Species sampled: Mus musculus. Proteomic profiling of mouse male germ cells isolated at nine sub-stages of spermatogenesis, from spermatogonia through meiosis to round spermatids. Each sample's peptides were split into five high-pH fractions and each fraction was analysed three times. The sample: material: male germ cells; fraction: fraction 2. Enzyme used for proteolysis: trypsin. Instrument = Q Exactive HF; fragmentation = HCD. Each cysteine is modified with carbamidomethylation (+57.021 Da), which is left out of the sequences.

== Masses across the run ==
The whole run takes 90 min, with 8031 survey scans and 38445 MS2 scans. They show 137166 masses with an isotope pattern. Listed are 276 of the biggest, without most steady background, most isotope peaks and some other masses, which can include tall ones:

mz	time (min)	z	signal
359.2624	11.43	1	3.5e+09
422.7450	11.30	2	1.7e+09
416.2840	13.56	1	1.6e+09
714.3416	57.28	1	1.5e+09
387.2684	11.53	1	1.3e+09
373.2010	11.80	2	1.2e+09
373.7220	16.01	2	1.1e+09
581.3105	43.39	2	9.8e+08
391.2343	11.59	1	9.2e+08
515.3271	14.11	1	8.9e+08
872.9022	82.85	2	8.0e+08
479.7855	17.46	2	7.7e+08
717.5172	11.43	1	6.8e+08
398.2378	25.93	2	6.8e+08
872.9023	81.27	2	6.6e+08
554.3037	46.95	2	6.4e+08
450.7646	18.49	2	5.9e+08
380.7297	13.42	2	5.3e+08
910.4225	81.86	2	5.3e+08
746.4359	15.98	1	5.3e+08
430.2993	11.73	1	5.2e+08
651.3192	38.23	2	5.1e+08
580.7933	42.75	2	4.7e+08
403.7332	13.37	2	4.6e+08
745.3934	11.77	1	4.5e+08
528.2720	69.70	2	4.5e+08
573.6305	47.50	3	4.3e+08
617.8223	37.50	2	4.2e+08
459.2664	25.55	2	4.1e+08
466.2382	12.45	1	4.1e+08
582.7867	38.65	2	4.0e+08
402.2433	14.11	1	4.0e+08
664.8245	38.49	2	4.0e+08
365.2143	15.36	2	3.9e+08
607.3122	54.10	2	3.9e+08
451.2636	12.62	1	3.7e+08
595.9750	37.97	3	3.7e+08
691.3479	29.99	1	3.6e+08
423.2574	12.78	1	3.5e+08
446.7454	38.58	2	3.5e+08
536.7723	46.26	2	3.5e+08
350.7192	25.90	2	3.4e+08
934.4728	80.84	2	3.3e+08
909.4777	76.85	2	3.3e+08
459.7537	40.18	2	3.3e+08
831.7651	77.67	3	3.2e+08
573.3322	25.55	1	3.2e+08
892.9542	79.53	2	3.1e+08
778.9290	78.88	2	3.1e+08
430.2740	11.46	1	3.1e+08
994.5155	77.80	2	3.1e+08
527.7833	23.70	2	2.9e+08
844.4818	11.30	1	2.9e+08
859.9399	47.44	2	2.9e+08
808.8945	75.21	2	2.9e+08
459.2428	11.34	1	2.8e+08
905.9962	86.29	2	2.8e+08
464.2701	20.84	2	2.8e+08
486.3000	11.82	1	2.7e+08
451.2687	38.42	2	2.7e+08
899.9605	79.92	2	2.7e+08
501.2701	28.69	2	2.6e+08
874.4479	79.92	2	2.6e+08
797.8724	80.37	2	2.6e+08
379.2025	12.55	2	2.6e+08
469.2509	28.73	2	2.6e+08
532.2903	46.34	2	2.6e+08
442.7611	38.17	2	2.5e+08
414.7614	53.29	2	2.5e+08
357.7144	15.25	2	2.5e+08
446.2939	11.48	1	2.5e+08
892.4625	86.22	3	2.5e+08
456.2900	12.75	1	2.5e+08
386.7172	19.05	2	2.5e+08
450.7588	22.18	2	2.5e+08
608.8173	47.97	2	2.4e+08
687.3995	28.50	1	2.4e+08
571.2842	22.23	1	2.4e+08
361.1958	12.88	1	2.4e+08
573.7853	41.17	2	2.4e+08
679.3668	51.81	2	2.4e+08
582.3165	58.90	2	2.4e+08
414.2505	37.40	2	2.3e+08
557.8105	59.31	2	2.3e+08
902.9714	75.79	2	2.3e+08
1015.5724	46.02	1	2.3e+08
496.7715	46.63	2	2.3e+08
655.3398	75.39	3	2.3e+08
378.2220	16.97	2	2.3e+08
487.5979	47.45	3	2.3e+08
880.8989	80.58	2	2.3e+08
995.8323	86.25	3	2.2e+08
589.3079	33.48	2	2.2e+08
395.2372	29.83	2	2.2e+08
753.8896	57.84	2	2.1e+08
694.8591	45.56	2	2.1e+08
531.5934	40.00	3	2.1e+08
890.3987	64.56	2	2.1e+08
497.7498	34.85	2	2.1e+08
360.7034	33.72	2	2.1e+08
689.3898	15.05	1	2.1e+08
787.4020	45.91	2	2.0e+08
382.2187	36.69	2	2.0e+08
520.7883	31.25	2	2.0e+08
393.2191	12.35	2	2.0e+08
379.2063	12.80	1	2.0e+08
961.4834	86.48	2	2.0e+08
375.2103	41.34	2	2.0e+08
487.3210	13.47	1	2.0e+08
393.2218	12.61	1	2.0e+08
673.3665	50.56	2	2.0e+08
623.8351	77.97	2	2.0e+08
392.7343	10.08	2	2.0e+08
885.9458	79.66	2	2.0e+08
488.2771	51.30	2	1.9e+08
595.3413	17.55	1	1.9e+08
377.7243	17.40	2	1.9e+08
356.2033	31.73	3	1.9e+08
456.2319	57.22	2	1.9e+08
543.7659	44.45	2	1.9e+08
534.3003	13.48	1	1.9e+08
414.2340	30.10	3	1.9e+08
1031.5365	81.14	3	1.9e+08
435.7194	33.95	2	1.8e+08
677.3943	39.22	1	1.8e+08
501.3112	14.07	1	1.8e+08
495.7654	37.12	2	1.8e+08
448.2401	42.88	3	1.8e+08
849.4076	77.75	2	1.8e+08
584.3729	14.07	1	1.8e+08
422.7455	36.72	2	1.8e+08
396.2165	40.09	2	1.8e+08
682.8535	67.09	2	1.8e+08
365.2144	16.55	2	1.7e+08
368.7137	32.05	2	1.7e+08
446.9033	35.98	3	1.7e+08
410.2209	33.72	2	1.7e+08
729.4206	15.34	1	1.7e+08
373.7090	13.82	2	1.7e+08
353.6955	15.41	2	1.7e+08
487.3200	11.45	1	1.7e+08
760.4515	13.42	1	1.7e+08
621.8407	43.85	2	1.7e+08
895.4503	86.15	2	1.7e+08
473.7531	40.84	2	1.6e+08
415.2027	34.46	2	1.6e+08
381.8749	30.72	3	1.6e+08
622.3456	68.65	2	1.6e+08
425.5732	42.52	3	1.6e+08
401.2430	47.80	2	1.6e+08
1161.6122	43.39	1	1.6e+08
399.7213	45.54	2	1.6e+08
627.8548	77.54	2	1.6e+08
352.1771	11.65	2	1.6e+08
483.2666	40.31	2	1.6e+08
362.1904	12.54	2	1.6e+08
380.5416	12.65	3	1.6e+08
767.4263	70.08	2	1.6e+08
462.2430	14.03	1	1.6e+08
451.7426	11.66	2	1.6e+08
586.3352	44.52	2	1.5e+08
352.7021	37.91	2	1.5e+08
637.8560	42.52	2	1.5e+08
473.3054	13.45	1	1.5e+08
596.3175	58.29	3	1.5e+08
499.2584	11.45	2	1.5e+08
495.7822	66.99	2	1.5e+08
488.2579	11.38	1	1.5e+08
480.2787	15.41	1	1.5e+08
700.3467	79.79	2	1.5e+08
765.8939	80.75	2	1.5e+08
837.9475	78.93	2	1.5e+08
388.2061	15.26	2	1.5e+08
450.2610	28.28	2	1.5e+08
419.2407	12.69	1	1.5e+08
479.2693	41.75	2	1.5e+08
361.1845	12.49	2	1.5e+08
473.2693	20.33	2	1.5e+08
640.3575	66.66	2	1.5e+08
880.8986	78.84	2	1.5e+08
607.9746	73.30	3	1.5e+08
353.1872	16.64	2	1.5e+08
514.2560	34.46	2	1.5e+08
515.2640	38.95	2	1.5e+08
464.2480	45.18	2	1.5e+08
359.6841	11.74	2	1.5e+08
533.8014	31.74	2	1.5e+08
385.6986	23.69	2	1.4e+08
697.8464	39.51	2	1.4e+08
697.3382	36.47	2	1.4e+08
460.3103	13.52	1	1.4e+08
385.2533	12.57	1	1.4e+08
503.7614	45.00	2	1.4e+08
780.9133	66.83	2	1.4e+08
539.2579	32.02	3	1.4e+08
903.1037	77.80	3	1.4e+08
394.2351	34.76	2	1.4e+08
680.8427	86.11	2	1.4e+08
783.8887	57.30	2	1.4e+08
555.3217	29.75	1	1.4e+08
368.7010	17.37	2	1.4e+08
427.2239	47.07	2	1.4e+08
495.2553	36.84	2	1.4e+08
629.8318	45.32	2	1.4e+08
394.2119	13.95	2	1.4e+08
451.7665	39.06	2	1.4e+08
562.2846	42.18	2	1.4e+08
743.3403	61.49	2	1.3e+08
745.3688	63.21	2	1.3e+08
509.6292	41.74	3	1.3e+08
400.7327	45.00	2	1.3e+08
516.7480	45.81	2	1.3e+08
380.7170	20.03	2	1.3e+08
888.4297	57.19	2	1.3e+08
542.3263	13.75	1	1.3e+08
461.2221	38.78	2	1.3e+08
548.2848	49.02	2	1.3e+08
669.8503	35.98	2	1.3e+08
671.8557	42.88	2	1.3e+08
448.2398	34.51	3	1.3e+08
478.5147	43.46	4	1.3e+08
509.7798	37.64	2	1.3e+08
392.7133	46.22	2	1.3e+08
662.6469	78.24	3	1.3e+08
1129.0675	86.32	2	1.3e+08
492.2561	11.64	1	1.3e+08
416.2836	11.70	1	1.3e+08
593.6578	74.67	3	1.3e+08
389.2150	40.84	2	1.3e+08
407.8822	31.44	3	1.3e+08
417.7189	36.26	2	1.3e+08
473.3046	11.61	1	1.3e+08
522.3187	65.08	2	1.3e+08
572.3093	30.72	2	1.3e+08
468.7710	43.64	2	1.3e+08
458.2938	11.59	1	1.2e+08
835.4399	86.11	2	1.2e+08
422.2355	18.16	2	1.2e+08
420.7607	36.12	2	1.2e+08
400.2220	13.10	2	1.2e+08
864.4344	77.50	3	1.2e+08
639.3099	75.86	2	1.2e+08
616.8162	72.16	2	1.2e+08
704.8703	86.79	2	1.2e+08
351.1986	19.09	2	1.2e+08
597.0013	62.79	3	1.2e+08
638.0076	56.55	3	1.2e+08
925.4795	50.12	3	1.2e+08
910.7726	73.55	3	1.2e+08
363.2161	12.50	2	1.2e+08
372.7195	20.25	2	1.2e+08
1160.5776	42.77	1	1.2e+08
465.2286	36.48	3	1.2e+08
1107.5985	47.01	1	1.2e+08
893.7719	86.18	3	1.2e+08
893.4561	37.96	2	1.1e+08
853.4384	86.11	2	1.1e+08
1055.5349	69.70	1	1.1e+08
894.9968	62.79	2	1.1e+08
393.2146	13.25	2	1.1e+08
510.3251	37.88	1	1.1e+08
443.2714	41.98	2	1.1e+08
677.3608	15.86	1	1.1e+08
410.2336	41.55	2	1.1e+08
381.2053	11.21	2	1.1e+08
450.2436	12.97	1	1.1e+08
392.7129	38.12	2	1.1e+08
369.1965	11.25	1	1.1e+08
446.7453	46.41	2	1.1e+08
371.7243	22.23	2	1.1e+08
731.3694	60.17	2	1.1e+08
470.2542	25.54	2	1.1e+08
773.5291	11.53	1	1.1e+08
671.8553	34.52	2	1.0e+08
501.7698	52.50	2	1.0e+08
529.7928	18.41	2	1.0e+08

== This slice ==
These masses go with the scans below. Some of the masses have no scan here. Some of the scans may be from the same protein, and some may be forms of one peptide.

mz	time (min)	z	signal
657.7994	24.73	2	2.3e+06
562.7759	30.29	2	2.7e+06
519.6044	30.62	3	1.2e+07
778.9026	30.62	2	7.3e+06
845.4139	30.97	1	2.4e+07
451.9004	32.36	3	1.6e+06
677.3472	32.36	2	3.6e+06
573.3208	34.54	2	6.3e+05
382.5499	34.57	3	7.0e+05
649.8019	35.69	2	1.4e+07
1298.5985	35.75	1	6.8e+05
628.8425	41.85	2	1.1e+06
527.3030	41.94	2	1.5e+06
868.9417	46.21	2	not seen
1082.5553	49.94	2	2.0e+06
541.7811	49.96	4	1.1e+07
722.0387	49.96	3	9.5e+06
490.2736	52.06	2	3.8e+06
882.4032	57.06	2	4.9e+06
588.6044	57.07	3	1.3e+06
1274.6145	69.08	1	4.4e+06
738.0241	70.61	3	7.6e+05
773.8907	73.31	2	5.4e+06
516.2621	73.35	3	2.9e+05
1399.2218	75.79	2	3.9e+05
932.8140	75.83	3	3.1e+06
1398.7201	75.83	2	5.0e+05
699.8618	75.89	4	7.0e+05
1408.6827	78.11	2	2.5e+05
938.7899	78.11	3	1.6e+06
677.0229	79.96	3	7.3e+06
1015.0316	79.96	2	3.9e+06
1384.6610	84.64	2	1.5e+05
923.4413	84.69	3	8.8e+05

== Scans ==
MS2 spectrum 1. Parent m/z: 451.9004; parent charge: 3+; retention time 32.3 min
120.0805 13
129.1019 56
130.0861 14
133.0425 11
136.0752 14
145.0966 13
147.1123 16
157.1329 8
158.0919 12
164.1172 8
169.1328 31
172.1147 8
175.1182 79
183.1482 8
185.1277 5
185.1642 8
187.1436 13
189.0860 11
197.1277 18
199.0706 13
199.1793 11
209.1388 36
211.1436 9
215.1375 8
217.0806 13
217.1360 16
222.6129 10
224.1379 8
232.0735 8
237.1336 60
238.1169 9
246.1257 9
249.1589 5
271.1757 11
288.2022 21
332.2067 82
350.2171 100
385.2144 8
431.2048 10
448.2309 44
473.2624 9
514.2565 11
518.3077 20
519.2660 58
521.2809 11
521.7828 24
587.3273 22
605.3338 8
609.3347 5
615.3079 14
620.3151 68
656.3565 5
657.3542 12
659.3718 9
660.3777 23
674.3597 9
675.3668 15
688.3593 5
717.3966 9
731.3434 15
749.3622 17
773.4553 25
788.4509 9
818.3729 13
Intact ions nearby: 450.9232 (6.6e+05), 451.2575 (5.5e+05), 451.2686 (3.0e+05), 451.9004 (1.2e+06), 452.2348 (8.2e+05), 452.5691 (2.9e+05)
Interpreted peaks: 175.1182 [y1+], 288.2022 [y2+], 448.2309 [y3+], 519.2660 [y4+], 620.3151 [y5+], 749.3622 [y6+], 237.1336 [b2+], 350.2171 [b3+], 224.1379 [b4++], 518.3077 [b5+], 605.3338 [b6+], 158.0919 [y1-NH3+], 271.1757 [y2-NH3+], 431.2048 [y3-NH3+], 731.3434 [y6-H2O+], 818.3729 [y7-H2O+], 332.2067 [b3-H2O+], 587.3273 [b6-H2O+], 209.1388 [a2+], 183.1482 [int. LP-CO], 189.0860 [int. SE-CO], 199.0706 [int. SE-H2O], 211.1436 [int. LP], 217.0806 [int. SE], 232.0735 [int. AC], 133.0425 [imm C(cam)]
Ranking:
1. HVLPASETACLR (0.99)
Protein: Protein canopy homolog 4 (Cnpy4, Q8BQ47)

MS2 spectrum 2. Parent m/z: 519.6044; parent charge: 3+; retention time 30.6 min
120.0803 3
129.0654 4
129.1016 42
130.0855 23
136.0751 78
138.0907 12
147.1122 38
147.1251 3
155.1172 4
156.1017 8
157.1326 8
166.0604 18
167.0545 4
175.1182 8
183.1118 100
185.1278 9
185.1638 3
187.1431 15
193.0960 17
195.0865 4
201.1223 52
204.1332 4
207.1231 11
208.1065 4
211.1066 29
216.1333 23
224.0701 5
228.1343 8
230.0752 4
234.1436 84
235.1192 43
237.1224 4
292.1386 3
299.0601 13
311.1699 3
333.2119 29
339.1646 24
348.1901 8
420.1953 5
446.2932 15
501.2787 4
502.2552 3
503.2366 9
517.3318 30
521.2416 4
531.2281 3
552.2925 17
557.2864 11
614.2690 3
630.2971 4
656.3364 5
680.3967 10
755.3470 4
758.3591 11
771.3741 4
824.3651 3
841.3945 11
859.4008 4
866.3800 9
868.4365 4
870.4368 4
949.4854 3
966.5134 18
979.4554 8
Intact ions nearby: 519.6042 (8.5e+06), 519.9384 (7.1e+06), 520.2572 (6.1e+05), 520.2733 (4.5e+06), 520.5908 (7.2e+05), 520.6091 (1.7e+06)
Interpreted peaks: 147.1122 [y1+], 234.1436 [y2+], 333.2119 [y3+], 446.2932 [y4+], 517.3318 [y5+], 680.3967 [y6+], 966.5134 [y9+], 552.2925 [y10++], 129.1016 [y1-H2O+], 130.0855 [y1-NH3+], 216.1333 [y2-H2O+], 949.4854 [y9-NH3+], 656.3364 [y12-NH3++], 211.1066 [b2-H2O+], 339.1646 [b3-H2O+], 630.2971 [b6-H2O+], 758.3591 [b7-H2O+], 859.4008 [b8-H2O+], 201.1223 [a2+], 157.1326 [int. AL-CO], 185.1278 [int. AL], 195.0865 [int. HG], 207.1231 [int. PH-CO], 228.1343 [int. VQ], 235.1192 [int. PH], 292.1386 [int. PHG], 348.1901 [int. YAL], 420.1953 [int. QPHG], 521.2416 [int. PHGQT], 136.0751 [imm Y]
Ranking:
1. EVQPHGQTYALVSK (0.99)
Protein: MCG1035416 (mCG_1035416, A0ABJ3HKR0)

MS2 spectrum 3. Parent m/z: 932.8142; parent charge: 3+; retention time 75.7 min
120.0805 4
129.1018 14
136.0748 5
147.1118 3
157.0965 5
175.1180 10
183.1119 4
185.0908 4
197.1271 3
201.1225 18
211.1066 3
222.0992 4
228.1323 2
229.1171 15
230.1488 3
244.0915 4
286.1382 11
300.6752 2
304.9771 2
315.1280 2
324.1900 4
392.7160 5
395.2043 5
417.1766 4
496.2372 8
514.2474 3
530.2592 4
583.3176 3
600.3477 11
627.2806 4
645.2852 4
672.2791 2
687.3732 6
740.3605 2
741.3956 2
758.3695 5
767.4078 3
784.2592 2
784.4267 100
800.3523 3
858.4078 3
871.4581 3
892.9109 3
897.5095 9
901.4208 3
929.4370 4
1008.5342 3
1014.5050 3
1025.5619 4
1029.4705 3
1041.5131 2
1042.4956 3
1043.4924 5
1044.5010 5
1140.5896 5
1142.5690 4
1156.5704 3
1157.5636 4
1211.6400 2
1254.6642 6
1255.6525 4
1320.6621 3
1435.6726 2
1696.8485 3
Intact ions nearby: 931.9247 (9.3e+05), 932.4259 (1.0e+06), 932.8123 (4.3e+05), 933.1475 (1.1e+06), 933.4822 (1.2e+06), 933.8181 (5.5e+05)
Interpreted peaks: 175.1180 [y1+], 600.3477 [y5+], 300.6752 [y5++], 687.3732 [y6+], 784.4267 [y7+], 392.7160 [y7++], 897.5095 [y8+], 1025.5619 [y9+], 1140.5896 [y10+], 1211.6400 [y11+], 1696.8485 [y16+], 229.1171 [b2+], 514.2474 [b5+], 645.2852 [b6+], 758.3695 [b7+], 871.4581 [b8+], 583.3176 [y5-NH3+], 767.4078 [y7-NH3+], 1008.5342 [y9-NH3+], 211.1066 [b2-H2O+], 324.1900 [b3-H2O+], 496.2372 [b5-H2O+], 627.2806 [b6-H2O+], 740.3605 [b7-H2O+], 201.1225 [a2+], 157.0965 [int. PS-CO], 185.0908 [int. PS], 230.1488 [int. TK], 244.0915 [int. DQ], 286.1382 [int. LGD], 315.1280 [int. ADQ], 417.1766 [int. LGDM]
Ranking:
1. EVLGDMLLTKPTEASADQLPSPSQLR (0.99)
Protein: 1-phosphatidylinositol 4,5-bisphosphate phosphodiesterase gamma-2 (Plcg2, Q8CIH5)

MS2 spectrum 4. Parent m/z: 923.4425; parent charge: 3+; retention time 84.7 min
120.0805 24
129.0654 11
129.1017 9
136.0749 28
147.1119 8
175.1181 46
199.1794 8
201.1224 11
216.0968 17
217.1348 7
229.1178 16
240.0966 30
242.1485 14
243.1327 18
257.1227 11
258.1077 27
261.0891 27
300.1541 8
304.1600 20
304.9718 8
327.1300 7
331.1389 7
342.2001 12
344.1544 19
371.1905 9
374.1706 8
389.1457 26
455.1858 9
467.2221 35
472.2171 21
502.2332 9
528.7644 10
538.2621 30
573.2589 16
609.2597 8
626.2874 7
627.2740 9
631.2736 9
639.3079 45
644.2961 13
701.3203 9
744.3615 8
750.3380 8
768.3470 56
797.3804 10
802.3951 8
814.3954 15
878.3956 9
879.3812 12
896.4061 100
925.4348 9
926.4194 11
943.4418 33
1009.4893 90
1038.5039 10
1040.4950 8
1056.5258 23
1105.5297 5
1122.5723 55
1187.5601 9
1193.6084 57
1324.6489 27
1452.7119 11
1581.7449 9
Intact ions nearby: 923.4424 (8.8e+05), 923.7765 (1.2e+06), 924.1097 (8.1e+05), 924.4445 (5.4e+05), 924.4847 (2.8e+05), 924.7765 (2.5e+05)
Interpreted peaks: 175.1181 [y1+], 304.1600 [y2+], 467.2221 [y3+], 538.2621 [y4+], 639.3079 [y5+], 768.3470 [y6+], 896.4061 [y7+], 1009.4893 [y8+], 1122.5723 [y9+], 1193.6084 [y10+], 1324.6489 [y11+], 1452.7119 [y12+], 1581.7449 [y13+], 216.0968 [b2+], 344.1544 [b3+], 472.2171 [b4+], 573.2589 [b5+], 644.2961 [b6+], 701.3203 [b7+], 814.3954 [b8+], 943.4418 [b9+], 1056.5258 [b10+], 1187.5601 [b11+], 750.3380 [y6-H2O+], 878.3956 [y7-H2O+], 879.3812 [y7-NH3+], 327.1300 [b3-NH3+], 455.1858 [b4-NH3+], 626.2874 [b6-H2O+], 627.2740 [b6-NH3+], 797.3804 [b8-NH3+], 925.4348 [b9-H2O+], 926.4194 [b9-NH3+], 129.0654 [int. AG], 240.0966 [int. EQ-H2O], 242.1485 [int. LQ], 243.1327 [int. LE], 257.1227 [int. QQ], 258.1077 [int. EQ], 261.0891 [int. ME], 300.1541 [int. GLE], 331.1389 [int. QMA], 371.1905 [int. LQE], 374.1706 [int. EIM], 389.1457 [int. MEQ], 502.2332 [int. IMEQ], 136.0749 [imm Y]
Ranking:
1. TNQQTAGLEIMEQMALLQETAYER (0.99)
Protein: Conserved oligomeric Golgi complex subunit 6 (Cog6, Q8R3I3)

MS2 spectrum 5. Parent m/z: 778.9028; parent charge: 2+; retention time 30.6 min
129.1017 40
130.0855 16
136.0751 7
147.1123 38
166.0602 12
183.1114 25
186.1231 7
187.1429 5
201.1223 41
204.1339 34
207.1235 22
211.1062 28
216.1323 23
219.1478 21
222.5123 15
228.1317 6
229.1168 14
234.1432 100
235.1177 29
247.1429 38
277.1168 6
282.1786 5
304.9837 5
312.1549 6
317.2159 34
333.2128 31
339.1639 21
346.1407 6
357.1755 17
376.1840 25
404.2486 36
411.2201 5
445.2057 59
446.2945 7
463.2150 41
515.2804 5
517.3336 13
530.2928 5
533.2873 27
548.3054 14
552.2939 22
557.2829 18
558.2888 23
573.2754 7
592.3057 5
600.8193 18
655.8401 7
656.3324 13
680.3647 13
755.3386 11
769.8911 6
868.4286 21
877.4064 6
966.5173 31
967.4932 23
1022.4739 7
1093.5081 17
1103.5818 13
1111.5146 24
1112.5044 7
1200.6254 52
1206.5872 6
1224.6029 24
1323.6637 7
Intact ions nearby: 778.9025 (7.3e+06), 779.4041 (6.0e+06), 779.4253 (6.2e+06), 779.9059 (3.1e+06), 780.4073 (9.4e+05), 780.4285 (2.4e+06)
Same neutral mass as scan 2, at another charge and at about the same time. The peaks in common include that scan's y1+, y2+, y3+, y4+, y5+, y9+ and y10++.
Interpreted peaks: 147.1123 [y1+], 234.1432 [y2+], 333.2128 [y3+], 446.2945 [y4+], 517.3336 [y5+], 966.5173 [y9+], 1103.5818 [y10+], 552.2939 [y10++], 1200.6254 [y11+], 600.8193 [y11++], 229.1168 [b2+], 357.1755 [b3+], 877.4064 [b8+], 1111.5146 [b10+], 1224.6029 [b11+], 1323.6637 [b12+], 129.1017 [y1-H2O+], 130.0855 [y1-NH3+], 216.1323 [y2-H2O+], 592.3057 [y11-NH3++], 655.8401 [y12-H2O++], 656.3324 [y12-NH3++], 211.1062 [b2-H2O+], 339.1639 [b3-H2O+], 573.2754 [b5-H2O+], 1022.4739 [b9-H2O+], 1093.5081 [b10-H2O+], 1206.5872 [b11-H2O+], 201.1223 [a2+], 769.8911 [prec-H2O++], 207.1235 [int. PH-CO], 228.1317 [int. VQ], 235.1177 [int. PH], 136.0751 [imm Y]
Ranking:
1. EVQPHGQTYALVSK (0.99)
Protein: MCG1035416 (mCG_1035416, A0ABJ3HKR0)

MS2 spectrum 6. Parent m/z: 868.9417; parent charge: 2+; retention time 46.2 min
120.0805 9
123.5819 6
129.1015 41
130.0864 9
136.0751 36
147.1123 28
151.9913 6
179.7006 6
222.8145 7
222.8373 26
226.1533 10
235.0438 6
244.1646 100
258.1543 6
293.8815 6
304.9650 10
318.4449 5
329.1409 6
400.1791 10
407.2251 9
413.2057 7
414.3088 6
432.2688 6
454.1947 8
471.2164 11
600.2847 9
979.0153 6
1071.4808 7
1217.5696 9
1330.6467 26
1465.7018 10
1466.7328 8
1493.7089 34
Interpreted peaks: 147.1123 [y1+], 244.1646 [y2+], 407.2251 [y3+], 258.1543 [b2+], 1217.5696 [b11+], 1330.6467 [b12+], 1493.7089 [b13+], 129.1015 [y1-H2O+], 130.0864 [y1-NH3+], 226.1533 [y2-H2O+], 600.2847 [b11-H2O++], 136.0751 [imm Y]
Ranking:
1. TRPPEGYDTVTLYPK (0.90)
Protein: PDZ and LIM domain protein 3 (Pdlim3, O70209)

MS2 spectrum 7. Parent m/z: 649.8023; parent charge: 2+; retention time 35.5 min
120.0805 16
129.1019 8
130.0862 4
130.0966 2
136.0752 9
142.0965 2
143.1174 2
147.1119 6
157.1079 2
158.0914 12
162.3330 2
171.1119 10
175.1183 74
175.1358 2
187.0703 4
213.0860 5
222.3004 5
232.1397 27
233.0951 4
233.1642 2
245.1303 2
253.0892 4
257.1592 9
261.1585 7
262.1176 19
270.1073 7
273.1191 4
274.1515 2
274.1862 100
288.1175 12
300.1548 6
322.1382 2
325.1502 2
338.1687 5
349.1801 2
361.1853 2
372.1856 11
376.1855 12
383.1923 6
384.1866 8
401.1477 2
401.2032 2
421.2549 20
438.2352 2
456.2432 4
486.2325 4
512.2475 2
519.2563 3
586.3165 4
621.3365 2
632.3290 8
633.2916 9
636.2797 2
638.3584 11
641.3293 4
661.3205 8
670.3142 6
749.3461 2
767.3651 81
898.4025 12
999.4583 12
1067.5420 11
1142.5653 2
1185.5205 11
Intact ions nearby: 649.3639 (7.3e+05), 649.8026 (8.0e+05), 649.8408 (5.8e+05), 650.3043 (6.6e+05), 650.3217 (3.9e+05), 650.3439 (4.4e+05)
Interpreted peaks: 175.1183 [y1+], 349.1801 [y3+], 512.2475 [y4+], 670.3142 [y6+], 767.3651 [y7+], 384.1866 [y7++], 898.4025 [y8+], 999.4583 [y9+], 1185.5205 [y11+], 171.1119 [b2+], 300.1548 [b3+], 401.2032 [b4+], 157.1079 [y1-H2O+], 158.0914 [y1-NH3+], 749.3461 [y7-H2O+], 383.1923 [b4-H2O+], 143.1174 [a2+], 270.1073 [int. GET-H2O], 288.1175 [int. GET], 322.1382 [int. SAY], 136.0752 [imm Y]
Ranking:
1. IGETMPSAYSSR (0.99)
Protein: MCG1035416 (mCG_1035416, A0ABJ3HKR0)

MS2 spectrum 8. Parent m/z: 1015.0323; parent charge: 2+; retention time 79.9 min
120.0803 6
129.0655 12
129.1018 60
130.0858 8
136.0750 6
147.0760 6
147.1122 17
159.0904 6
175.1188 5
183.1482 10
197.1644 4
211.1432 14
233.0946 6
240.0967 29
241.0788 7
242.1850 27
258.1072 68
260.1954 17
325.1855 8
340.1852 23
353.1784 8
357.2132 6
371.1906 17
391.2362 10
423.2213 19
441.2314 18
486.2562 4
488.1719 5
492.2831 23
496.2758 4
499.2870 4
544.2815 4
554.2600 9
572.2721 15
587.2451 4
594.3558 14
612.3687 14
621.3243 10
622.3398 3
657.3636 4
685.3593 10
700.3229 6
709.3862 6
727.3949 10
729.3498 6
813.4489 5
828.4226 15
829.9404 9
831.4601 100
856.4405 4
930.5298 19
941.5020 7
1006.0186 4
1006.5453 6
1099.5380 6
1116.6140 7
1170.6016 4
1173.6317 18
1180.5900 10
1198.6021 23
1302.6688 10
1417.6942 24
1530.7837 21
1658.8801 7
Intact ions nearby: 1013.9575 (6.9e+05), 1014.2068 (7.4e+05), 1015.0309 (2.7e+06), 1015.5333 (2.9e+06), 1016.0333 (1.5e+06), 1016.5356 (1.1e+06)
Interpreted peaks: 147.1122 [y1+], 260.1954 [y2+], 391.2362 [y3+], 492.2831 [y4+], 621.3243 [y5+], 831.4601 [y7+], 930.5298 [y8+], 1116.6140 [y9+], 1173.6317 [y10+], 1302.6688 [y11+], 1417.6942 [y12+], 1530.7837 [y13+], 1658.8801 [y14+], 829.9404 [y14++], 258.1072 [b2+], 371.1906 [b3+], 499.2870 [b4+], 612.3687 [b5+], 727.3949 [b6+], 856.4405 [b7+], 1099.5380 [b9+], 1198.6021 [b10+], 129.1018 [y1-H2O+], 130.0858 [y1-NH3+], 242.1850 [y2-H2O+], 813.4489 [y7-H2O+], 941.5020 [y16-H2O++], 240.0967 [b2-H2O+], 241.0788 [b2-NH3+], 353.1784 [b3-H2O+], 594.3558 [b5-H2O+], 709.3862 [b6-H2O+], 1180.5900 [b10-H2O+], 1006.0186 [prec-H2O++], 183.1482 [int. PL-CO], 211.1432 [int. PL], 233.0946 [int. TM], 340.1852 [int. PLE], 357.2132 [int. KLD], 441.2314 [int. PLET], 486.2562 [int. KLDE], 488.1719 [int. DEGW], 572.2721 [int. PLETM], 685.3593 [int. PLETMI], 159.0904 [imm W]
Ranking:
1. EQIKLDEGWVPLETMIK (0.99)
Protein: Lupus La protein homolog (Ssb, P32067)

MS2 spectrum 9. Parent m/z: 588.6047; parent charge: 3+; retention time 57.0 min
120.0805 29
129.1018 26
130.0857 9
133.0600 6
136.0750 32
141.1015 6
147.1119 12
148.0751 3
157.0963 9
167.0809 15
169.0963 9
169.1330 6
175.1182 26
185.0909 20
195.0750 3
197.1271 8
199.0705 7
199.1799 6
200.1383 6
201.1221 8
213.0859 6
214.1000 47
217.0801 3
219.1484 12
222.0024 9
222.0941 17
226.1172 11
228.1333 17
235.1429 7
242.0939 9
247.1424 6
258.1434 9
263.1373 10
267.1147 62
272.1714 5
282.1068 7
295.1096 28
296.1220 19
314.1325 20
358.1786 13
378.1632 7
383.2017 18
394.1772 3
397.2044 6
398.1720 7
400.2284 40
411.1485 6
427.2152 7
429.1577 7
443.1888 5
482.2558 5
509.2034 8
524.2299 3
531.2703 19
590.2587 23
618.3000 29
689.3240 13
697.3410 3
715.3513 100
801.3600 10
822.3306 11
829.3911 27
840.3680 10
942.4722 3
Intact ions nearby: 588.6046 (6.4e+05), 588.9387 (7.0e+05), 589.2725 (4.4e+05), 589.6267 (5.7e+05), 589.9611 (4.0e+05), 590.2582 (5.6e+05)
Interpreted peaks: 175.1182 [y1+], 400.2284 [y3+], 531.2703 [y4+], 618.3000 [y5+], 715.3513 [y6+], 358.1786 [y6++], 829.3911 [y7+], 942.4722 [y8+], 295.1096 [b2+], 394.1772 [b3+], 509.2034 [b4+], 822.3306 [b7+], 383.2017 [y3-NH3+], 697.3410 [y6-H2O+], 267.1147 [a2+], 157.0963 [int. PS-CO], 167.0809 [int. PS-H2O], 185.0909 [int. PS], 199.0705 [int. SE-H2O], 200.1383 [int. IN-CO], 213.0859 [int. DP], 217.0801 [int. SE], 226.1172 [int. PQ], 228.1333 [int. IN], 235.1429 [int. YV-CO], 263.1373 [int. YV], 296.1220 [int. PSE-H2O], 314.1325 [int. PSE], 378.1632 [int. YVD], 427.2152 [int. PSEI], 429.1577 [int. DPSE], 136.0750 [imm Y]
Ranking:
1. MYVDPSEINPSMPQR (0.99)
Protein: 1-phosphatidylinositol 4,5-bisphosphate phosphodiesterase gamma-2 (Plcg2, Q8CIH5)

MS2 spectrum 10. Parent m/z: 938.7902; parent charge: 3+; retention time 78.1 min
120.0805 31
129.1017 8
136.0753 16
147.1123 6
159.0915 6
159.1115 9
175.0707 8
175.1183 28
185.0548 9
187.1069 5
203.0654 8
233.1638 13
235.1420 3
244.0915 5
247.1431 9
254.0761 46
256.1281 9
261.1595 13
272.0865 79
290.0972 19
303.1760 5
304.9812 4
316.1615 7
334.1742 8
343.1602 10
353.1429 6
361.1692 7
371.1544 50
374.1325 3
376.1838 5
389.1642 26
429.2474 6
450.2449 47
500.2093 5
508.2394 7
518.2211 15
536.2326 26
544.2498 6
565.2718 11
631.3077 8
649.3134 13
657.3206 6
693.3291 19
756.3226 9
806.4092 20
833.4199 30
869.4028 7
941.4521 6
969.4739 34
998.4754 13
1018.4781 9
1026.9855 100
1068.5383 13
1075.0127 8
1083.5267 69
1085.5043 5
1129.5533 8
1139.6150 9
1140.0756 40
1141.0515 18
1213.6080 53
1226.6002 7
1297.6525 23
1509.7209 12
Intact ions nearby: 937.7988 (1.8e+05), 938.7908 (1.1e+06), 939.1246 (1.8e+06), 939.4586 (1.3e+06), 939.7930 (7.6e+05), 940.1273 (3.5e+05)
Interpreted peaks: 175.1183 [y1+], 303.1760 [y2+], 450.2449 [y3+], 565.2718 [y4+], 693.3291 [y5+], 806.4092 [y6+], 969.4739 [y7+], 1068.5383 [y8+], 1226.6002 [y10+], 1297.6525 [y11+], 1509.7209 [y13+], 833.4199 [y14++], 941.4521 [y16++], 998.4754 [y17++], 1026.9855 [y18++], 1083.5267 [y19++], 1140.0756 [y20++], 1213.6080 [y21++], 203.0654 [b2+], 290.0972 [b3+], 389.1642 [b4+], 536.2326 [b5+], 649.3134 [b6+], 1018.4781 [y18-NH3++], 1075.0127 [y19-NH3++], 185.0548 [b2-H2O+], 272.0865 [b3-H2O+], 371.1544 [b4-H2O+], 518.2211 [b5-H2O+], 631.3077 [b6-H2O+], 175.0707 [a2+], 361.1692 [a4+], 508.2394 [a5+], 159.1115 [int. SV-CO], 187.1069 [int. SV], 233.1638 [int. FI-CO], 244.0915 [int. QD], 247.1431 [int. VF], 261.1595 [int. FI], 316.1615 [int. SVF-H2O], 334.1742 [int. SVF], 120.0805 [imm F], 136.0753 [imm Y]
Ranking:
1. DSSVFILGNTDRPDASAVYLQDFQR (0.99)
Protein: 1-phosphatidylinositol 4,5-bisphosphate phosphodiesterase gamma-2 (Plcg2, Q8CIH5)

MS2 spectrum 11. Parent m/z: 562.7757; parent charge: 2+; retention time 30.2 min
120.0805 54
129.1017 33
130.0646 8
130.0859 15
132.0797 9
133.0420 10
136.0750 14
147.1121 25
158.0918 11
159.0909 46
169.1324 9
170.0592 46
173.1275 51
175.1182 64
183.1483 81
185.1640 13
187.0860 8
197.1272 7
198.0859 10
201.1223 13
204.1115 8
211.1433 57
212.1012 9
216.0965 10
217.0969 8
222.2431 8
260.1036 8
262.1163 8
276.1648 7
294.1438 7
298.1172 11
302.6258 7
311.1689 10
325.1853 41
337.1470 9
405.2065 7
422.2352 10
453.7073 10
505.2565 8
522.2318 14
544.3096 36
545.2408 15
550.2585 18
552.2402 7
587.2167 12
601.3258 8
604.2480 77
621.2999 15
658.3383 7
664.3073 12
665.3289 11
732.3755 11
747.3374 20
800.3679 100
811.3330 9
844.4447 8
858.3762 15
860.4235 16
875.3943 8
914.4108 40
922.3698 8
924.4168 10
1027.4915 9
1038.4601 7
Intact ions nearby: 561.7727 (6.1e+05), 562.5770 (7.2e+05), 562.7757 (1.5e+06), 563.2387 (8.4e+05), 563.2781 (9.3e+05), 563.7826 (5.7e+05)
Interpreted peaks: 175.1182 [y1+], 604.2480 [y5+], 302.6258 [y5++], 800.3679 [y7+], 914.4108 [y8+], 1027.4915 [y9+], 211.1433 [b2+], 325.1853 [b3+], 422.2352 [b4+], 158.0918 [y1-NH3+], 587.2167 [y5-NH3+], 405.2065 [b4-NH3+], 601.3258 [b6-NH3+], 183.1483 [a2+], 169.1324 [int. PV-CO], 197.1272 [int. PV], 212.1012 [int. NP], 311.1689 [int. NPV], 133.0420 [imm C(cam)]
Ranking:
1. PLNPVPGCDR (0.90)
2. TVQMIM[Oxidation]ETR (0.10)
More than one sequence is compatible with the scan.

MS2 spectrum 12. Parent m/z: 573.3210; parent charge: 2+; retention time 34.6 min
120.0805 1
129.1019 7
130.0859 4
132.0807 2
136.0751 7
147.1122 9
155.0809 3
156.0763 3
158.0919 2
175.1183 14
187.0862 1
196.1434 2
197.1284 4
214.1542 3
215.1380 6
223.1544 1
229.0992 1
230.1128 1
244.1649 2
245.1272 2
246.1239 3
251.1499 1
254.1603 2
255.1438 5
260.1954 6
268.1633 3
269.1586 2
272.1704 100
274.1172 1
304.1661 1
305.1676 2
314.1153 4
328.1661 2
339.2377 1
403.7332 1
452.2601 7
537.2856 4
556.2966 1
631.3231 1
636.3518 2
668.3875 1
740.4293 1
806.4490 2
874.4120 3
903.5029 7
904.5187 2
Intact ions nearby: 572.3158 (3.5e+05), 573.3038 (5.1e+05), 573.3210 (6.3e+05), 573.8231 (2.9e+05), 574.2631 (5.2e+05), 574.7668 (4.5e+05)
Interpreted peaks: 175.1183 [y1+], 272.1704 [y2+], 537.2856 [y4+], 636.3518 [y5+], 806.4490 [y7+], 403.7332 [y7++], 903.5029 [y8+], 452.2601 [y8++], 158.0919 [y1-NH3+], 254.1603 [y2-H2O+], 255.1438 [y2-NH3+], 215.1380 [a2+], 155.0809 [int. PG], 268.1633 [int. IPG]
Ranking:
1. EIPGLVHQPR (0.99)
Protein: Uncharacterized protein C1orf21 homolog (Q8K207)

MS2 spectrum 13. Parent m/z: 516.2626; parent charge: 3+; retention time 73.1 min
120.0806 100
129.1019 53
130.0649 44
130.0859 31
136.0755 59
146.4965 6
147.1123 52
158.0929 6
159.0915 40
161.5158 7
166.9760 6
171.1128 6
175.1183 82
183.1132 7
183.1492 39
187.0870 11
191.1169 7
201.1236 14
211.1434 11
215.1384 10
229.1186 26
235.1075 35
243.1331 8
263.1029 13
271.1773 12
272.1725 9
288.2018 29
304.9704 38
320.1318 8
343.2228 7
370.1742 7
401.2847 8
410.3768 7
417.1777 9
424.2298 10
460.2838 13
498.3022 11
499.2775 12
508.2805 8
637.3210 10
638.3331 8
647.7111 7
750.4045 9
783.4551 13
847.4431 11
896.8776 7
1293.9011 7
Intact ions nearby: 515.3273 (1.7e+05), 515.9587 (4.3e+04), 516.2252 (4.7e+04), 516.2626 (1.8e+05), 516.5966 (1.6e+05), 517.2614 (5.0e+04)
Interpreted peaks: 147.1123 [y1+], 508.2805 [y4+], 637.3210 [y5+], 750.4045 [y6+], 847.4431 [y7+], 424.2298 [y7++], 229.1186 [b2+], 129.1019 [y1-H2O+], 130.0859 [y1-NH3+], 783.4551 [y7-CH4SO+], 201.1236 [a2+], 159.0915 [imm W]
Ranking:
1. LDEGWVPLETM[Oxidation]IK (0.99)
Protein: Lupus La protein homolog (Ssb, P32067)

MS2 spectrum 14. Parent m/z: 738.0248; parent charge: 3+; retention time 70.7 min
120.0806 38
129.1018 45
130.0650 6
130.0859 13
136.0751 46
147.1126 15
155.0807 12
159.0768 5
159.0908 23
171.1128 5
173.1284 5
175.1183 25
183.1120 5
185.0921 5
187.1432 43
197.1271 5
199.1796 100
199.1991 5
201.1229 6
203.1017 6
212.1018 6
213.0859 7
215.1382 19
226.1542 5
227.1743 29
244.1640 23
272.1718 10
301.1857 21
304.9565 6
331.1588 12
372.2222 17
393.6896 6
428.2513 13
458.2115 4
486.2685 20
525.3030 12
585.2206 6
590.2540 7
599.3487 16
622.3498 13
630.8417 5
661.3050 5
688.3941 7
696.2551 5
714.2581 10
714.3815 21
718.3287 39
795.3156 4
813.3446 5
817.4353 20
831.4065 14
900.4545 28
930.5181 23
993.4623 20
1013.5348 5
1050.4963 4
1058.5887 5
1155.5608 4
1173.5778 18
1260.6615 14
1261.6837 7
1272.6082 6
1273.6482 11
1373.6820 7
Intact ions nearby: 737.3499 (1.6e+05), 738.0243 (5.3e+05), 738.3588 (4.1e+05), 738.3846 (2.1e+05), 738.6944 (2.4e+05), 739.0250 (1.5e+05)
Interpreted peaks: 147.1126 [y1+], 244.1640 [y2+], 301.1857 [y3+], 372.2222 [y4+], 486.2685 [y5+], 599.3487 [y6+], 714.3815 [y7+], 900.4545 [y8+], 1013.5348 [y9+], 1173.5778 [y10+], 1373.6820 [y12+], 993.4623 [y18++], 227.1743 [b2+], 129.1018 [y1-H2O+], 130.0859 [y1-NH3+], 226.1542 [y2-H2O+], 1155.5608 [y10-H2O+], 199.1796 [a2+], 155.0807 [int. GP], 159.0768 [int. SA], 173.1284 [int. LS-CO], 183.1120 [int. LS-H2O], 201.1229 [int. LS], 159.0908 [imm W]
Ranking:
1. LLSASDDHTVCLWDINAGPK (0.99)
Protein: Histone-binding protein RBBP7 (Rbbp7, Q60973)

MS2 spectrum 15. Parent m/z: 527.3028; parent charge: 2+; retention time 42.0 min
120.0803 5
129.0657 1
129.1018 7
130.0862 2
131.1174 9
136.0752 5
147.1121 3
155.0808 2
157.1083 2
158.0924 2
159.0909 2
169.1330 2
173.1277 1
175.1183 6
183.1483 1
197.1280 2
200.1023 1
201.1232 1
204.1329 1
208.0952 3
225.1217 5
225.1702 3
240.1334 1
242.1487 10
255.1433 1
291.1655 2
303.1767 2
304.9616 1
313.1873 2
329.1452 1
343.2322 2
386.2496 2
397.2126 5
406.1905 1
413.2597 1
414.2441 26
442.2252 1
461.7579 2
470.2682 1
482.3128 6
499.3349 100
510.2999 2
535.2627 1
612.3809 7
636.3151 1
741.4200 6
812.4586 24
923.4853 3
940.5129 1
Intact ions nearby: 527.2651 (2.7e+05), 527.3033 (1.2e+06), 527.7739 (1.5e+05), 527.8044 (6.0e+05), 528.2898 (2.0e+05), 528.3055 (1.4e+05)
Interpreted peaks: 175.1183 [y1+], 303.1767 [y3+], 612.3809 [y6+], 741.4200 [y7+], 812.4586 [y8+], 940.5129 [y9+], 242.1487 [b2+], 313.1873 [b3+], 442.2252 [b4+], 157.1083 [y1-H2O+], 158.0924 [y1-NH3+], 923.4853 [y9-NH3+], 461.7579 [y9-H2O++], 225.1217 [b2-NH3+], 329.1452 [int. QAE]
Ranking:
1. LQAELPVGAR (0.99)
Protein: Adenine nucleotide translocase lysine N-methyltransferase (Antkmt, Q501J2)

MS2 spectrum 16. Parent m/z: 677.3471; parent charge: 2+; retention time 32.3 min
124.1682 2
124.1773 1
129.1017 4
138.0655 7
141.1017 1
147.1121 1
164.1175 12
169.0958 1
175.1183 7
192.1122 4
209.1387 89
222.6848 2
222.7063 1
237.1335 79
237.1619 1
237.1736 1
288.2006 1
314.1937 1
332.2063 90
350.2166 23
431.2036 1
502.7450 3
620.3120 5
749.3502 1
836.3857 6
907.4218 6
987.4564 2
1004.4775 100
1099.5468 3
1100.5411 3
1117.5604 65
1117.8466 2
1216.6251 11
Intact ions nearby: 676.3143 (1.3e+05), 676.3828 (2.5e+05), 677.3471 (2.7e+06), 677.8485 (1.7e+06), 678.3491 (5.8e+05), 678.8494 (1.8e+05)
Same neutral mass as scan 1, in a different charge state and at about the same time. Recurring here: that scan's b2+, b3+, y1+, y2+, y5+ and y6+.
Interpreted peaks: 175.1183 [y1+], 288.2006 [y2+], 620.3120 [y5+], 749.3502 [y6+], 836.3857 [y7+], 907.4218 [y8+], 1004.4775 [y9+], 502.7450 [y9++], 1117.5604 [y10+], 1216.6251 [y11+], 237.1335 [b2+], 350.2166 [b3+], 431.2036 [y3-NH3+], 987.4564 [y9-NH3+], 1099.5468 [y10-H2O+], 1100.5411 [y10-NH3+], 332.2063 [b3-H2O+], 209.1387 [a2+], 141.1017 [int. PA-CO], 169.0958 [int. PA]
Ranking:
1. HVLPASETACLR (0.99)
Protein: Protein canopy homolog 4 (Cnpy4, Q8BQ47)

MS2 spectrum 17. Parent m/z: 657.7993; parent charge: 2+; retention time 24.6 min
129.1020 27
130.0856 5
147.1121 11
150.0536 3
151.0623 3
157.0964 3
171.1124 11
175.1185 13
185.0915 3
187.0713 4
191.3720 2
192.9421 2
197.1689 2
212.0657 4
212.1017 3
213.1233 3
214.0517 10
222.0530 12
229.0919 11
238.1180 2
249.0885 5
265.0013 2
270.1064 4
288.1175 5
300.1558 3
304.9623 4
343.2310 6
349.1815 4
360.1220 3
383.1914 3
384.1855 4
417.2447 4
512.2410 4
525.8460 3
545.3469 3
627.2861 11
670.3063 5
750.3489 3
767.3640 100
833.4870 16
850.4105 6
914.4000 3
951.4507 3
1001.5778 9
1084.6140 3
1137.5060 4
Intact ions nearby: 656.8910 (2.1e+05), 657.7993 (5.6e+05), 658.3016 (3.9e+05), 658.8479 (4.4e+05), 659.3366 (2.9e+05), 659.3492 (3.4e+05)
Compared with scan 7, the neutral mass is about 15.99 Da heavier. The peaks in common include scan 7's b2+, b3+, y1+, y3+, y4+, y6+, y7+ and y7++. Shifted by that mass: that scan's y8+ to 914.4000.
Interpreted peaks: 175.1185 [y1+], 349.1815 [y3+], 512.2410 [y4+], 670.3063 [y6+], 767.3640 [y7+], 384.1855 [y7++], 914.4000 [y8+], 171.1124 [b2+], 300.1558 [b3+], 951.4507 [y9-CH4SO+], 1137.5060 [y11-CH4SO+], 383.1914 [b4-H2O+], 157.0964 [int. PS-CO], 185.0915 [int. PS], 187.0713 [int. GE], 249.0885 [int. TM[Oxidation]], 270.1064 [int. GET-H2O], 288.1175 [int. GET]
Ranking:
1. IGETM[Oxidation]PSAYSSR (0.99)
Protein: MCG1035416 (mCG_1035416, A0ABJ3HKR0)

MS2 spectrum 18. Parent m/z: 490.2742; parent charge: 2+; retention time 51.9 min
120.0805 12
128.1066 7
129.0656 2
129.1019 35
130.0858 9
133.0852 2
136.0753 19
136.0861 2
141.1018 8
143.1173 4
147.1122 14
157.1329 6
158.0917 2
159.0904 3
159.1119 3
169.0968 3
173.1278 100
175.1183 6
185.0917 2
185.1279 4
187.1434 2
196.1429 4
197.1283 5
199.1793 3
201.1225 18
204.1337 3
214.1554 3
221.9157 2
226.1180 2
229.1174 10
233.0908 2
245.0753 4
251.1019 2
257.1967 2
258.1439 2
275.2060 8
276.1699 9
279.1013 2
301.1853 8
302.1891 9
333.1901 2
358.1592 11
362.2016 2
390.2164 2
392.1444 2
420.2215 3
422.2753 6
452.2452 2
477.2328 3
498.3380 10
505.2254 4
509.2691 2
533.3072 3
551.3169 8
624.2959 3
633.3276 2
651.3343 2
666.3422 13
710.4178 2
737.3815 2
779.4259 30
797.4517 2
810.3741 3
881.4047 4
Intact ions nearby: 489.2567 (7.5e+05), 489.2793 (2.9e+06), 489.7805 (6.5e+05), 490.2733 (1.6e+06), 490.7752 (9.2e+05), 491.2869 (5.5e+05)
Interpreted peaks: 147.1122 [y1+], 275.2060 [y2+], 422.2753 [y3+], 551.3169 [y4+], 666.3422 [y5+], 779.4259 [y6+], 390.2164 [y6++], 201.1225 [b2+], 129.1019 [y1-H2O+], 130.0858 [y1-NH3+], 257.1967 [y2-H2O+], 533.3072 [y4-H2O+], 173.1278 [a2+], 229.1174 [int. LD], 245.0753 [int. DE], 276.1699 [int. FK], 358.1592 [int. LDE], 392.1444 [int. DEF], 505.2254 [int. LDEF], 120.0805 [imm F]
Ranking:
1. SILDEFKK (0.99)
Protein: 1-phosphatidylinositol 4,5-bisphosphate phosphodiesterase gamma-2 (Plcg2, Q8CIH5)

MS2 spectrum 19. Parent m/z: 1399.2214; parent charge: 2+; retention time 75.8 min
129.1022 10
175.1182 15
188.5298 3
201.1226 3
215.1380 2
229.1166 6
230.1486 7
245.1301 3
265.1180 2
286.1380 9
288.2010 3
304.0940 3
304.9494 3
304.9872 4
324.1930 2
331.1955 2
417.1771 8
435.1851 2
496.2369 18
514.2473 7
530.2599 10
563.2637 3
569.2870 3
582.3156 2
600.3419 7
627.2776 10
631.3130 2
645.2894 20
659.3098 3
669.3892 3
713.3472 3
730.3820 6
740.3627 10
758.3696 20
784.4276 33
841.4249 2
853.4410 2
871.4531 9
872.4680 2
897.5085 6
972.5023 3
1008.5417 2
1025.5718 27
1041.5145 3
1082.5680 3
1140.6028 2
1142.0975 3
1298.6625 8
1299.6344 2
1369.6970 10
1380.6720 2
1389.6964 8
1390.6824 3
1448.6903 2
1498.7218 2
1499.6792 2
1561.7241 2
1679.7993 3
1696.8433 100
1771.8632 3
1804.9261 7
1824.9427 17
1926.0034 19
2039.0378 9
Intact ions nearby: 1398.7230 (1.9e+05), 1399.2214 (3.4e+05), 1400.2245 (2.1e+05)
Interpreted peaks: 175.1182 [y1+], 288.2010 [y2+], 600.3419 [y5+], 784.4276 [y7+], 897.5085 [y8+], 1025.5718 [y9+], 1140.6028 [y10+], 1298.6625 [y12+], 1369.6970 [y13+], 1696.8433 [y16+], 1824.9427 [y17+], 1142.0975 [y21++], 229.1166 [b2+], 514.2473 [b5+], 645.2894 [b6+], 758.3696 [b7+], 871.4531 [b8+], 972.5023 [b9+], 1771.8632 [b17+], 1008.5417 [y9-NH3+], 1679.7993 [y16-NH3+], 324.1930 [b3-H2O+], 496.2369 [b5-H2O+], 627.2776 [b6-H2O+], 740.3627 [b7-H2O+], 853.4410 [b8-H2O+], 201.1226 [a2+], 215.1380 [int. LT], 230.1486 [int. TK], 245.1301 [int. ML], 286.1380 [int. LGD], 304.0940 [int. GDM], 417.1771 [int. LGDM]
Ranking:
1. EVLGDMLLTKPTEASADQLPSPSQLR with an M+1 precursor (0.99)
Protein: 1-phosphatidylinositol 4,5-bisphosphate phosphodiesterase gamma-2 (Plcg2, Q8CIH5)

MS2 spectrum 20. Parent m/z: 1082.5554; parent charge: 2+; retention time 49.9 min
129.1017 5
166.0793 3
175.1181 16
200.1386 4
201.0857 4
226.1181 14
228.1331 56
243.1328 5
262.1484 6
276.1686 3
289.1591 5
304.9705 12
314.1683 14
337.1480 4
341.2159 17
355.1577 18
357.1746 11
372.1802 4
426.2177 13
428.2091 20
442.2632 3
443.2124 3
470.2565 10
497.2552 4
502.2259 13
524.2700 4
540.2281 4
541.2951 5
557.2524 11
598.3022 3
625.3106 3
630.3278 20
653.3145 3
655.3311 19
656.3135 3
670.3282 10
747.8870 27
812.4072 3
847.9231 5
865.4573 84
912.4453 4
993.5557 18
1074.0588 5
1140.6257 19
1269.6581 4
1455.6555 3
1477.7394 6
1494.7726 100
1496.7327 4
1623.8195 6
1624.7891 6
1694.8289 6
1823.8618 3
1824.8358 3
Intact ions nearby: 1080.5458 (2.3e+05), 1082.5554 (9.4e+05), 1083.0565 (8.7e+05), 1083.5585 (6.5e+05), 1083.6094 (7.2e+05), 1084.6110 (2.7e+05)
Interpreted peaks: 175.1181 [y1+], 289.1591 [y2+], 426.2177 [y3+], 497.2552 [y4+], 598.3022 [y5+], 655.3311 [y6+], 865.4573 [y8+], 993.5557 [y9+], 1140.6257 [y10+], 1269.6581 [y11+], 1494.7726 [y13+], 747.8870 [y13++], 1623.8195 [y14+], 812.4072 [y14++], 1694.8289 [y15+], 847.9231 [y15++], 1823.8618 [y16+], 912.4453 [y16++], 228.1331 [b2+], 341.2159 [b3+], 470.2565 [b4+], 541.2951 [b5+], 670.3282 [b6+], 1477.7394 [y13-NH3+], 524.2700 [b5-NH3+], 653.3145 [b6-NH3+], 200.1386 [a2+], 442.2632 [a4+], 201.0857 [int. EA], 226.1181 [int. PQ], 243.1328 [int. LE], 276.1686 [int. FK], 314.1683 [int. LEA], 337.1480 [int. EPQ-H2O], 355.1577 [int. EPQ], 357.1746 [int. NLE], 428.2091 [int. NLEA], 443.2124 [int. LEAE], 502.2259 [int. PQEF]
Ranking:
1. INLEAEPQEFKPIGTAHNR (0.99)
Protein: PDZ and LIM domain protein 3 (Pdlim3, O70209)

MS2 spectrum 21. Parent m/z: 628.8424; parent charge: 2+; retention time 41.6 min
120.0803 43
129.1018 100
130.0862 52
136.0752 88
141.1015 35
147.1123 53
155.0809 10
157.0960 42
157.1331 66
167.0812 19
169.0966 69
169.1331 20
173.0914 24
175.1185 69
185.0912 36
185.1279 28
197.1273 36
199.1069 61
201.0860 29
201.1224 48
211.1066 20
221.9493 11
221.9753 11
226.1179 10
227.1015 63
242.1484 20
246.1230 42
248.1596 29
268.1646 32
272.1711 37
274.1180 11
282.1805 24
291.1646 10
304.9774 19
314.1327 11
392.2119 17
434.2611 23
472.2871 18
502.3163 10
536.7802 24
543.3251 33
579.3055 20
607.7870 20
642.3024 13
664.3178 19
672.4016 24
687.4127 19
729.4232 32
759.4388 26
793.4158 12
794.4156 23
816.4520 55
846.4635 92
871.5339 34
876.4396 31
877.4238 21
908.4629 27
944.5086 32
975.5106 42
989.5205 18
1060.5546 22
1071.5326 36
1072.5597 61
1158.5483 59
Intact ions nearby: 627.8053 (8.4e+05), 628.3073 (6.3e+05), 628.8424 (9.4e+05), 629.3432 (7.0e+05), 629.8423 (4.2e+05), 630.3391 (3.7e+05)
Interpreted peaks: 175.1185 [y1+], 272.1711 [y2+], 672.4016 [y6+], 759.4388 [y7+], 846.4635 [y8+], 975.5106 [y9+], 1072.5597 [y10+], 536.7802 [y10++], 185.1279 [b2+], 282.1805 [b3+], 157.1331 [a2+], 314.1327 [int. PES]
Ranking:
1. AIPESSSTLVPR (0.99)
Protein: Adenine nucleotide translocase lysine N-methyltransferase (Antkmt, Q501J2)

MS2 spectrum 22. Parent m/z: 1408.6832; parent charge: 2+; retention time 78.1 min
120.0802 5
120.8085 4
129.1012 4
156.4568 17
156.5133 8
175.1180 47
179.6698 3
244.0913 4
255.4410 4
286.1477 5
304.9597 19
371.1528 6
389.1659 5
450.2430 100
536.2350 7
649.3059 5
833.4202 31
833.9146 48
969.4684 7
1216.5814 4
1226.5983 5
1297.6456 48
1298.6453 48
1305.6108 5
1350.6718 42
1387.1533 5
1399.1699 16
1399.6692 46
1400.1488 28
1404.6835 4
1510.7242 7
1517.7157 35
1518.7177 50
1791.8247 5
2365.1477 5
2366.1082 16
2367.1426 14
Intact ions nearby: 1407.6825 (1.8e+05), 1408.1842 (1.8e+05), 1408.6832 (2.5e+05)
Interpreted peaks: 175.1180 [y1+], 450.2430 [y3+], 969.4684 [y7+], 1226.5983 [y10+], 1297.6456 [y11+], 833.4202 [y14++], 389.1659 [b4+], 536.2350 [b5+], 649.3059 [b6+], 1305.6108 [b12+], 1517.7157 [b14+], 2365.1477 [b22+], 286.1477 [y2-NH3+], 371.1528 [b4-H2O+], 1399.1699 [prec-NH3++], 244.0913 [int. QD], 120.0802 [imm F], 833.9146 [y14++ isotope], 1298.6453 [y11+ isotope], 1399.6692 [prec-NH3++ isotope], 1518.7177 [b14+ isotope]
Ranking:
1. DSSVFILGNTDRPDASAVYLQDFQR with an M+2 precursor (0.85)
2. something unlisted (0.15)
Protein: 1-phosphatidylinositol 4,5-bisphosphate phosphodiesterase gamma-2 (Plcg2, Q8CIH5)

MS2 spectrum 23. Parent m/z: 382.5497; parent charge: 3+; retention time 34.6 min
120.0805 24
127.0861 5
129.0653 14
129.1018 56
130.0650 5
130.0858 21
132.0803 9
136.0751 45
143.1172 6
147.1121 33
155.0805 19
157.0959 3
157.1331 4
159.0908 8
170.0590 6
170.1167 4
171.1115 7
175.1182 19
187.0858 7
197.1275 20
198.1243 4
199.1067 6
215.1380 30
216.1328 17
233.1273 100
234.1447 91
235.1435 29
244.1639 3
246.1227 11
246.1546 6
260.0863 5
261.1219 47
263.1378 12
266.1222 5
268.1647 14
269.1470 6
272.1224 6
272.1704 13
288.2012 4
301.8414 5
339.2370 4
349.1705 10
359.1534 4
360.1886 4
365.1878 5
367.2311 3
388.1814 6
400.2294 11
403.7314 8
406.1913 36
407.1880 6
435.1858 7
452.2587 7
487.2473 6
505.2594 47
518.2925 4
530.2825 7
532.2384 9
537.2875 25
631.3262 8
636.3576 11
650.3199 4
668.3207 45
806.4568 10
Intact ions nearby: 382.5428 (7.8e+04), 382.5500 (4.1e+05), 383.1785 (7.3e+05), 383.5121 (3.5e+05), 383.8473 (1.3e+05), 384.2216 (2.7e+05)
Same neutral mass as scan 12, in a different charge state and at about the same time. Shared peaks include scan 12's y1+, y2+, y4+, y5+, y7+, y7++ and y8++.
Interpreted peaks: 175.1182 [y1+], 272.1704 [y2+], 400.2294 [y3+], 537.2875 [y4+], 269.1470 [y4++], 636.3576 [y5+], 806.4568 [y7+], 403.7314 [y7++], 452.2587 [y8++], 301.8414 [y8+++], 215.1380 [a2+]
Ranking:
1. EIPGLVHQPR (0.90)
Protein: Uncharacterized protein C1orf21 homolog (Q8K207)

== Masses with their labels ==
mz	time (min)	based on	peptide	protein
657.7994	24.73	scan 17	IGETM[Oxidation]PSAYSSR	MCG1035416 (A0ABJ3HKR0)
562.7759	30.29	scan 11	PLNPVPGCDR	-
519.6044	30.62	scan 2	EVQPHGQTYALVSK	MCG1035416 (A0ABJ3HKR0)
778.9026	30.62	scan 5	EVQPHGQTYALVSK	MCG1035416 (A0ABJ3HKR0)
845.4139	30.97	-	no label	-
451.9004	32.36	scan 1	HVLPASETACLR	Cnpy4
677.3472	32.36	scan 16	HVLPASETACLR	Cnpy4
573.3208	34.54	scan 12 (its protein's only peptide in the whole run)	EIPGLVHQPR	Uncharacterized protein C1orf21 homolog (Q8K207) (rests on one peptide)
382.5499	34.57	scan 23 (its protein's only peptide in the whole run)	EIPGLVHQPR	Uncharacterized protein C1orf21 homolog (Q8K207) (rests on one peptide)
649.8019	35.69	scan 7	IGETMPSAYSSR	MCG1035416 (A0ABJ3HKR0)
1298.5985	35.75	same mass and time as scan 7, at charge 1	IGETMPSAYSSR	MCG1035416 (A0ABJ3HKR0)
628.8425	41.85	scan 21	AIPESSSTLVPR	Antkmt
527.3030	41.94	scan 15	LQAELPVGAR	Antkmt
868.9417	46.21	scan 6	TRPPEGYDTVTLYPK	Pdlim3
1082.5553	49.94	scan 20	INLEAEPQEFKPIGTAHNR	Pdlim3
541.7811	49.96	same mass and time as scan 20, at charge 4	INLEAEPQEFKPIGTAHNR	Pdlim3
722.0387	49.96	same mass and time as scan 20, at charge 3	INLEAEPQEFKPIGTAHNR	Pdlim3
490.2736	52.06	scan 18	SILDEFKK	Plcg2
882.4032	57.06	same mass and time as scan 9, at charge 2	MYVDPSEINPSMPQR	Plcg2
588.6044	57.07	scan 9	MYVDPSEINPSMPQR	Plcg2
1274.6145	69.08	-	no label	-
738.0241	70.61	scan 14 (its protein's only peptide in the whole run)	LLSASDDHTVCLWDINAGPK	Rbbp7 (rests on one peptide)
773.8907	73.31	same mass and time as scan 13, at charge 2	LDEGWVPLETM[Oxidation]IK	Ssb
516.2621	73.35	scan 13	LDEGWVPLETM[Oxidation]IK	Ssb
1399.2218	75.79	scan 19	EVLGDMLLTKPTEASADQLPSPSQLR with an M+1 precursor	Plcg2
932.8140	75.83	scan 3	EVLGDMLLTKPTEASADQLPSPSQLR	Plcg2
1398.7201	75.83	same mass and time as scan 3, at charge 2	EVLGDMLLTKPTEASADQLPSPSQLR	Plcg2
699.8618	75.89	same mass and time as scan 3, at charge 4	EVLGDMLLTKPTEASADQLPSPSQLR	Plcg2
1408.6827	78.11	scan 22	DSSVFILGNTDRPDASAVYLQDFQR with an M+2 precursor	Plcg2
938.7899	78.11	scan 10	DSSVFILGNTDRPDASAVYLQDFQR	Plcg2
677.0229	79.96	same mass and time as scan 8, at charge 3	EQIKLDEGWVPLETMIK	Ssb
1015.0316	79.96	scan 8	EQIKLDEGWVPLETMIK	Ssb
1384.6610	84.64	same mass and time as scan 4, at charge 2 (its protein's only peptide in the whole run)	TNQQTAGLEIMEQMALLQETAYER	Cog6 (rests on one peptide)
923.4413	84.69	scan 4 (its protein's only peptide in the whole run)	TNQQTAGLEIMEQMALLQETAYER	Cog6 (rests on one peptide)

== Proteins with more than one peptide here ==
- Scans 2, 5, 7 and 17: 2 peptides of MCG1035416 (mCG_1035416, A0ABJ3HKR0). These scans cover residues 165-178 and 290-301 of its 340 residues.
- Scans 3, 9, 10, 18, 19 and 22: 4 peptides of 1-phosphatidylinositol 4,5-bisphosphate phosphodiesterase gamma-2 (Plcg2, Q8CIH5). These scans cover residues 216-248, 423-448 and 758-772 of its 1265 residues.
- Scans 6 and 20: 2 peptides of PDZ and LIM domain protein 3 (Pdlim3, O70209). These scans cover residues 103-121 and 301-315 of its 316 residues.
- Scans 8 and 13: 2 peptides of Lupus La protein homolog (Ssb, P32067). These scans cover residues 38-54 of its 415 residues.
- Scans 15 and 21: 2 peptides of Adenine nucleotide translocase lysine N-methyltransferase (Antkmt, Q501J2). These scans cover residues 161-170 and 215-226 of its 229 residues.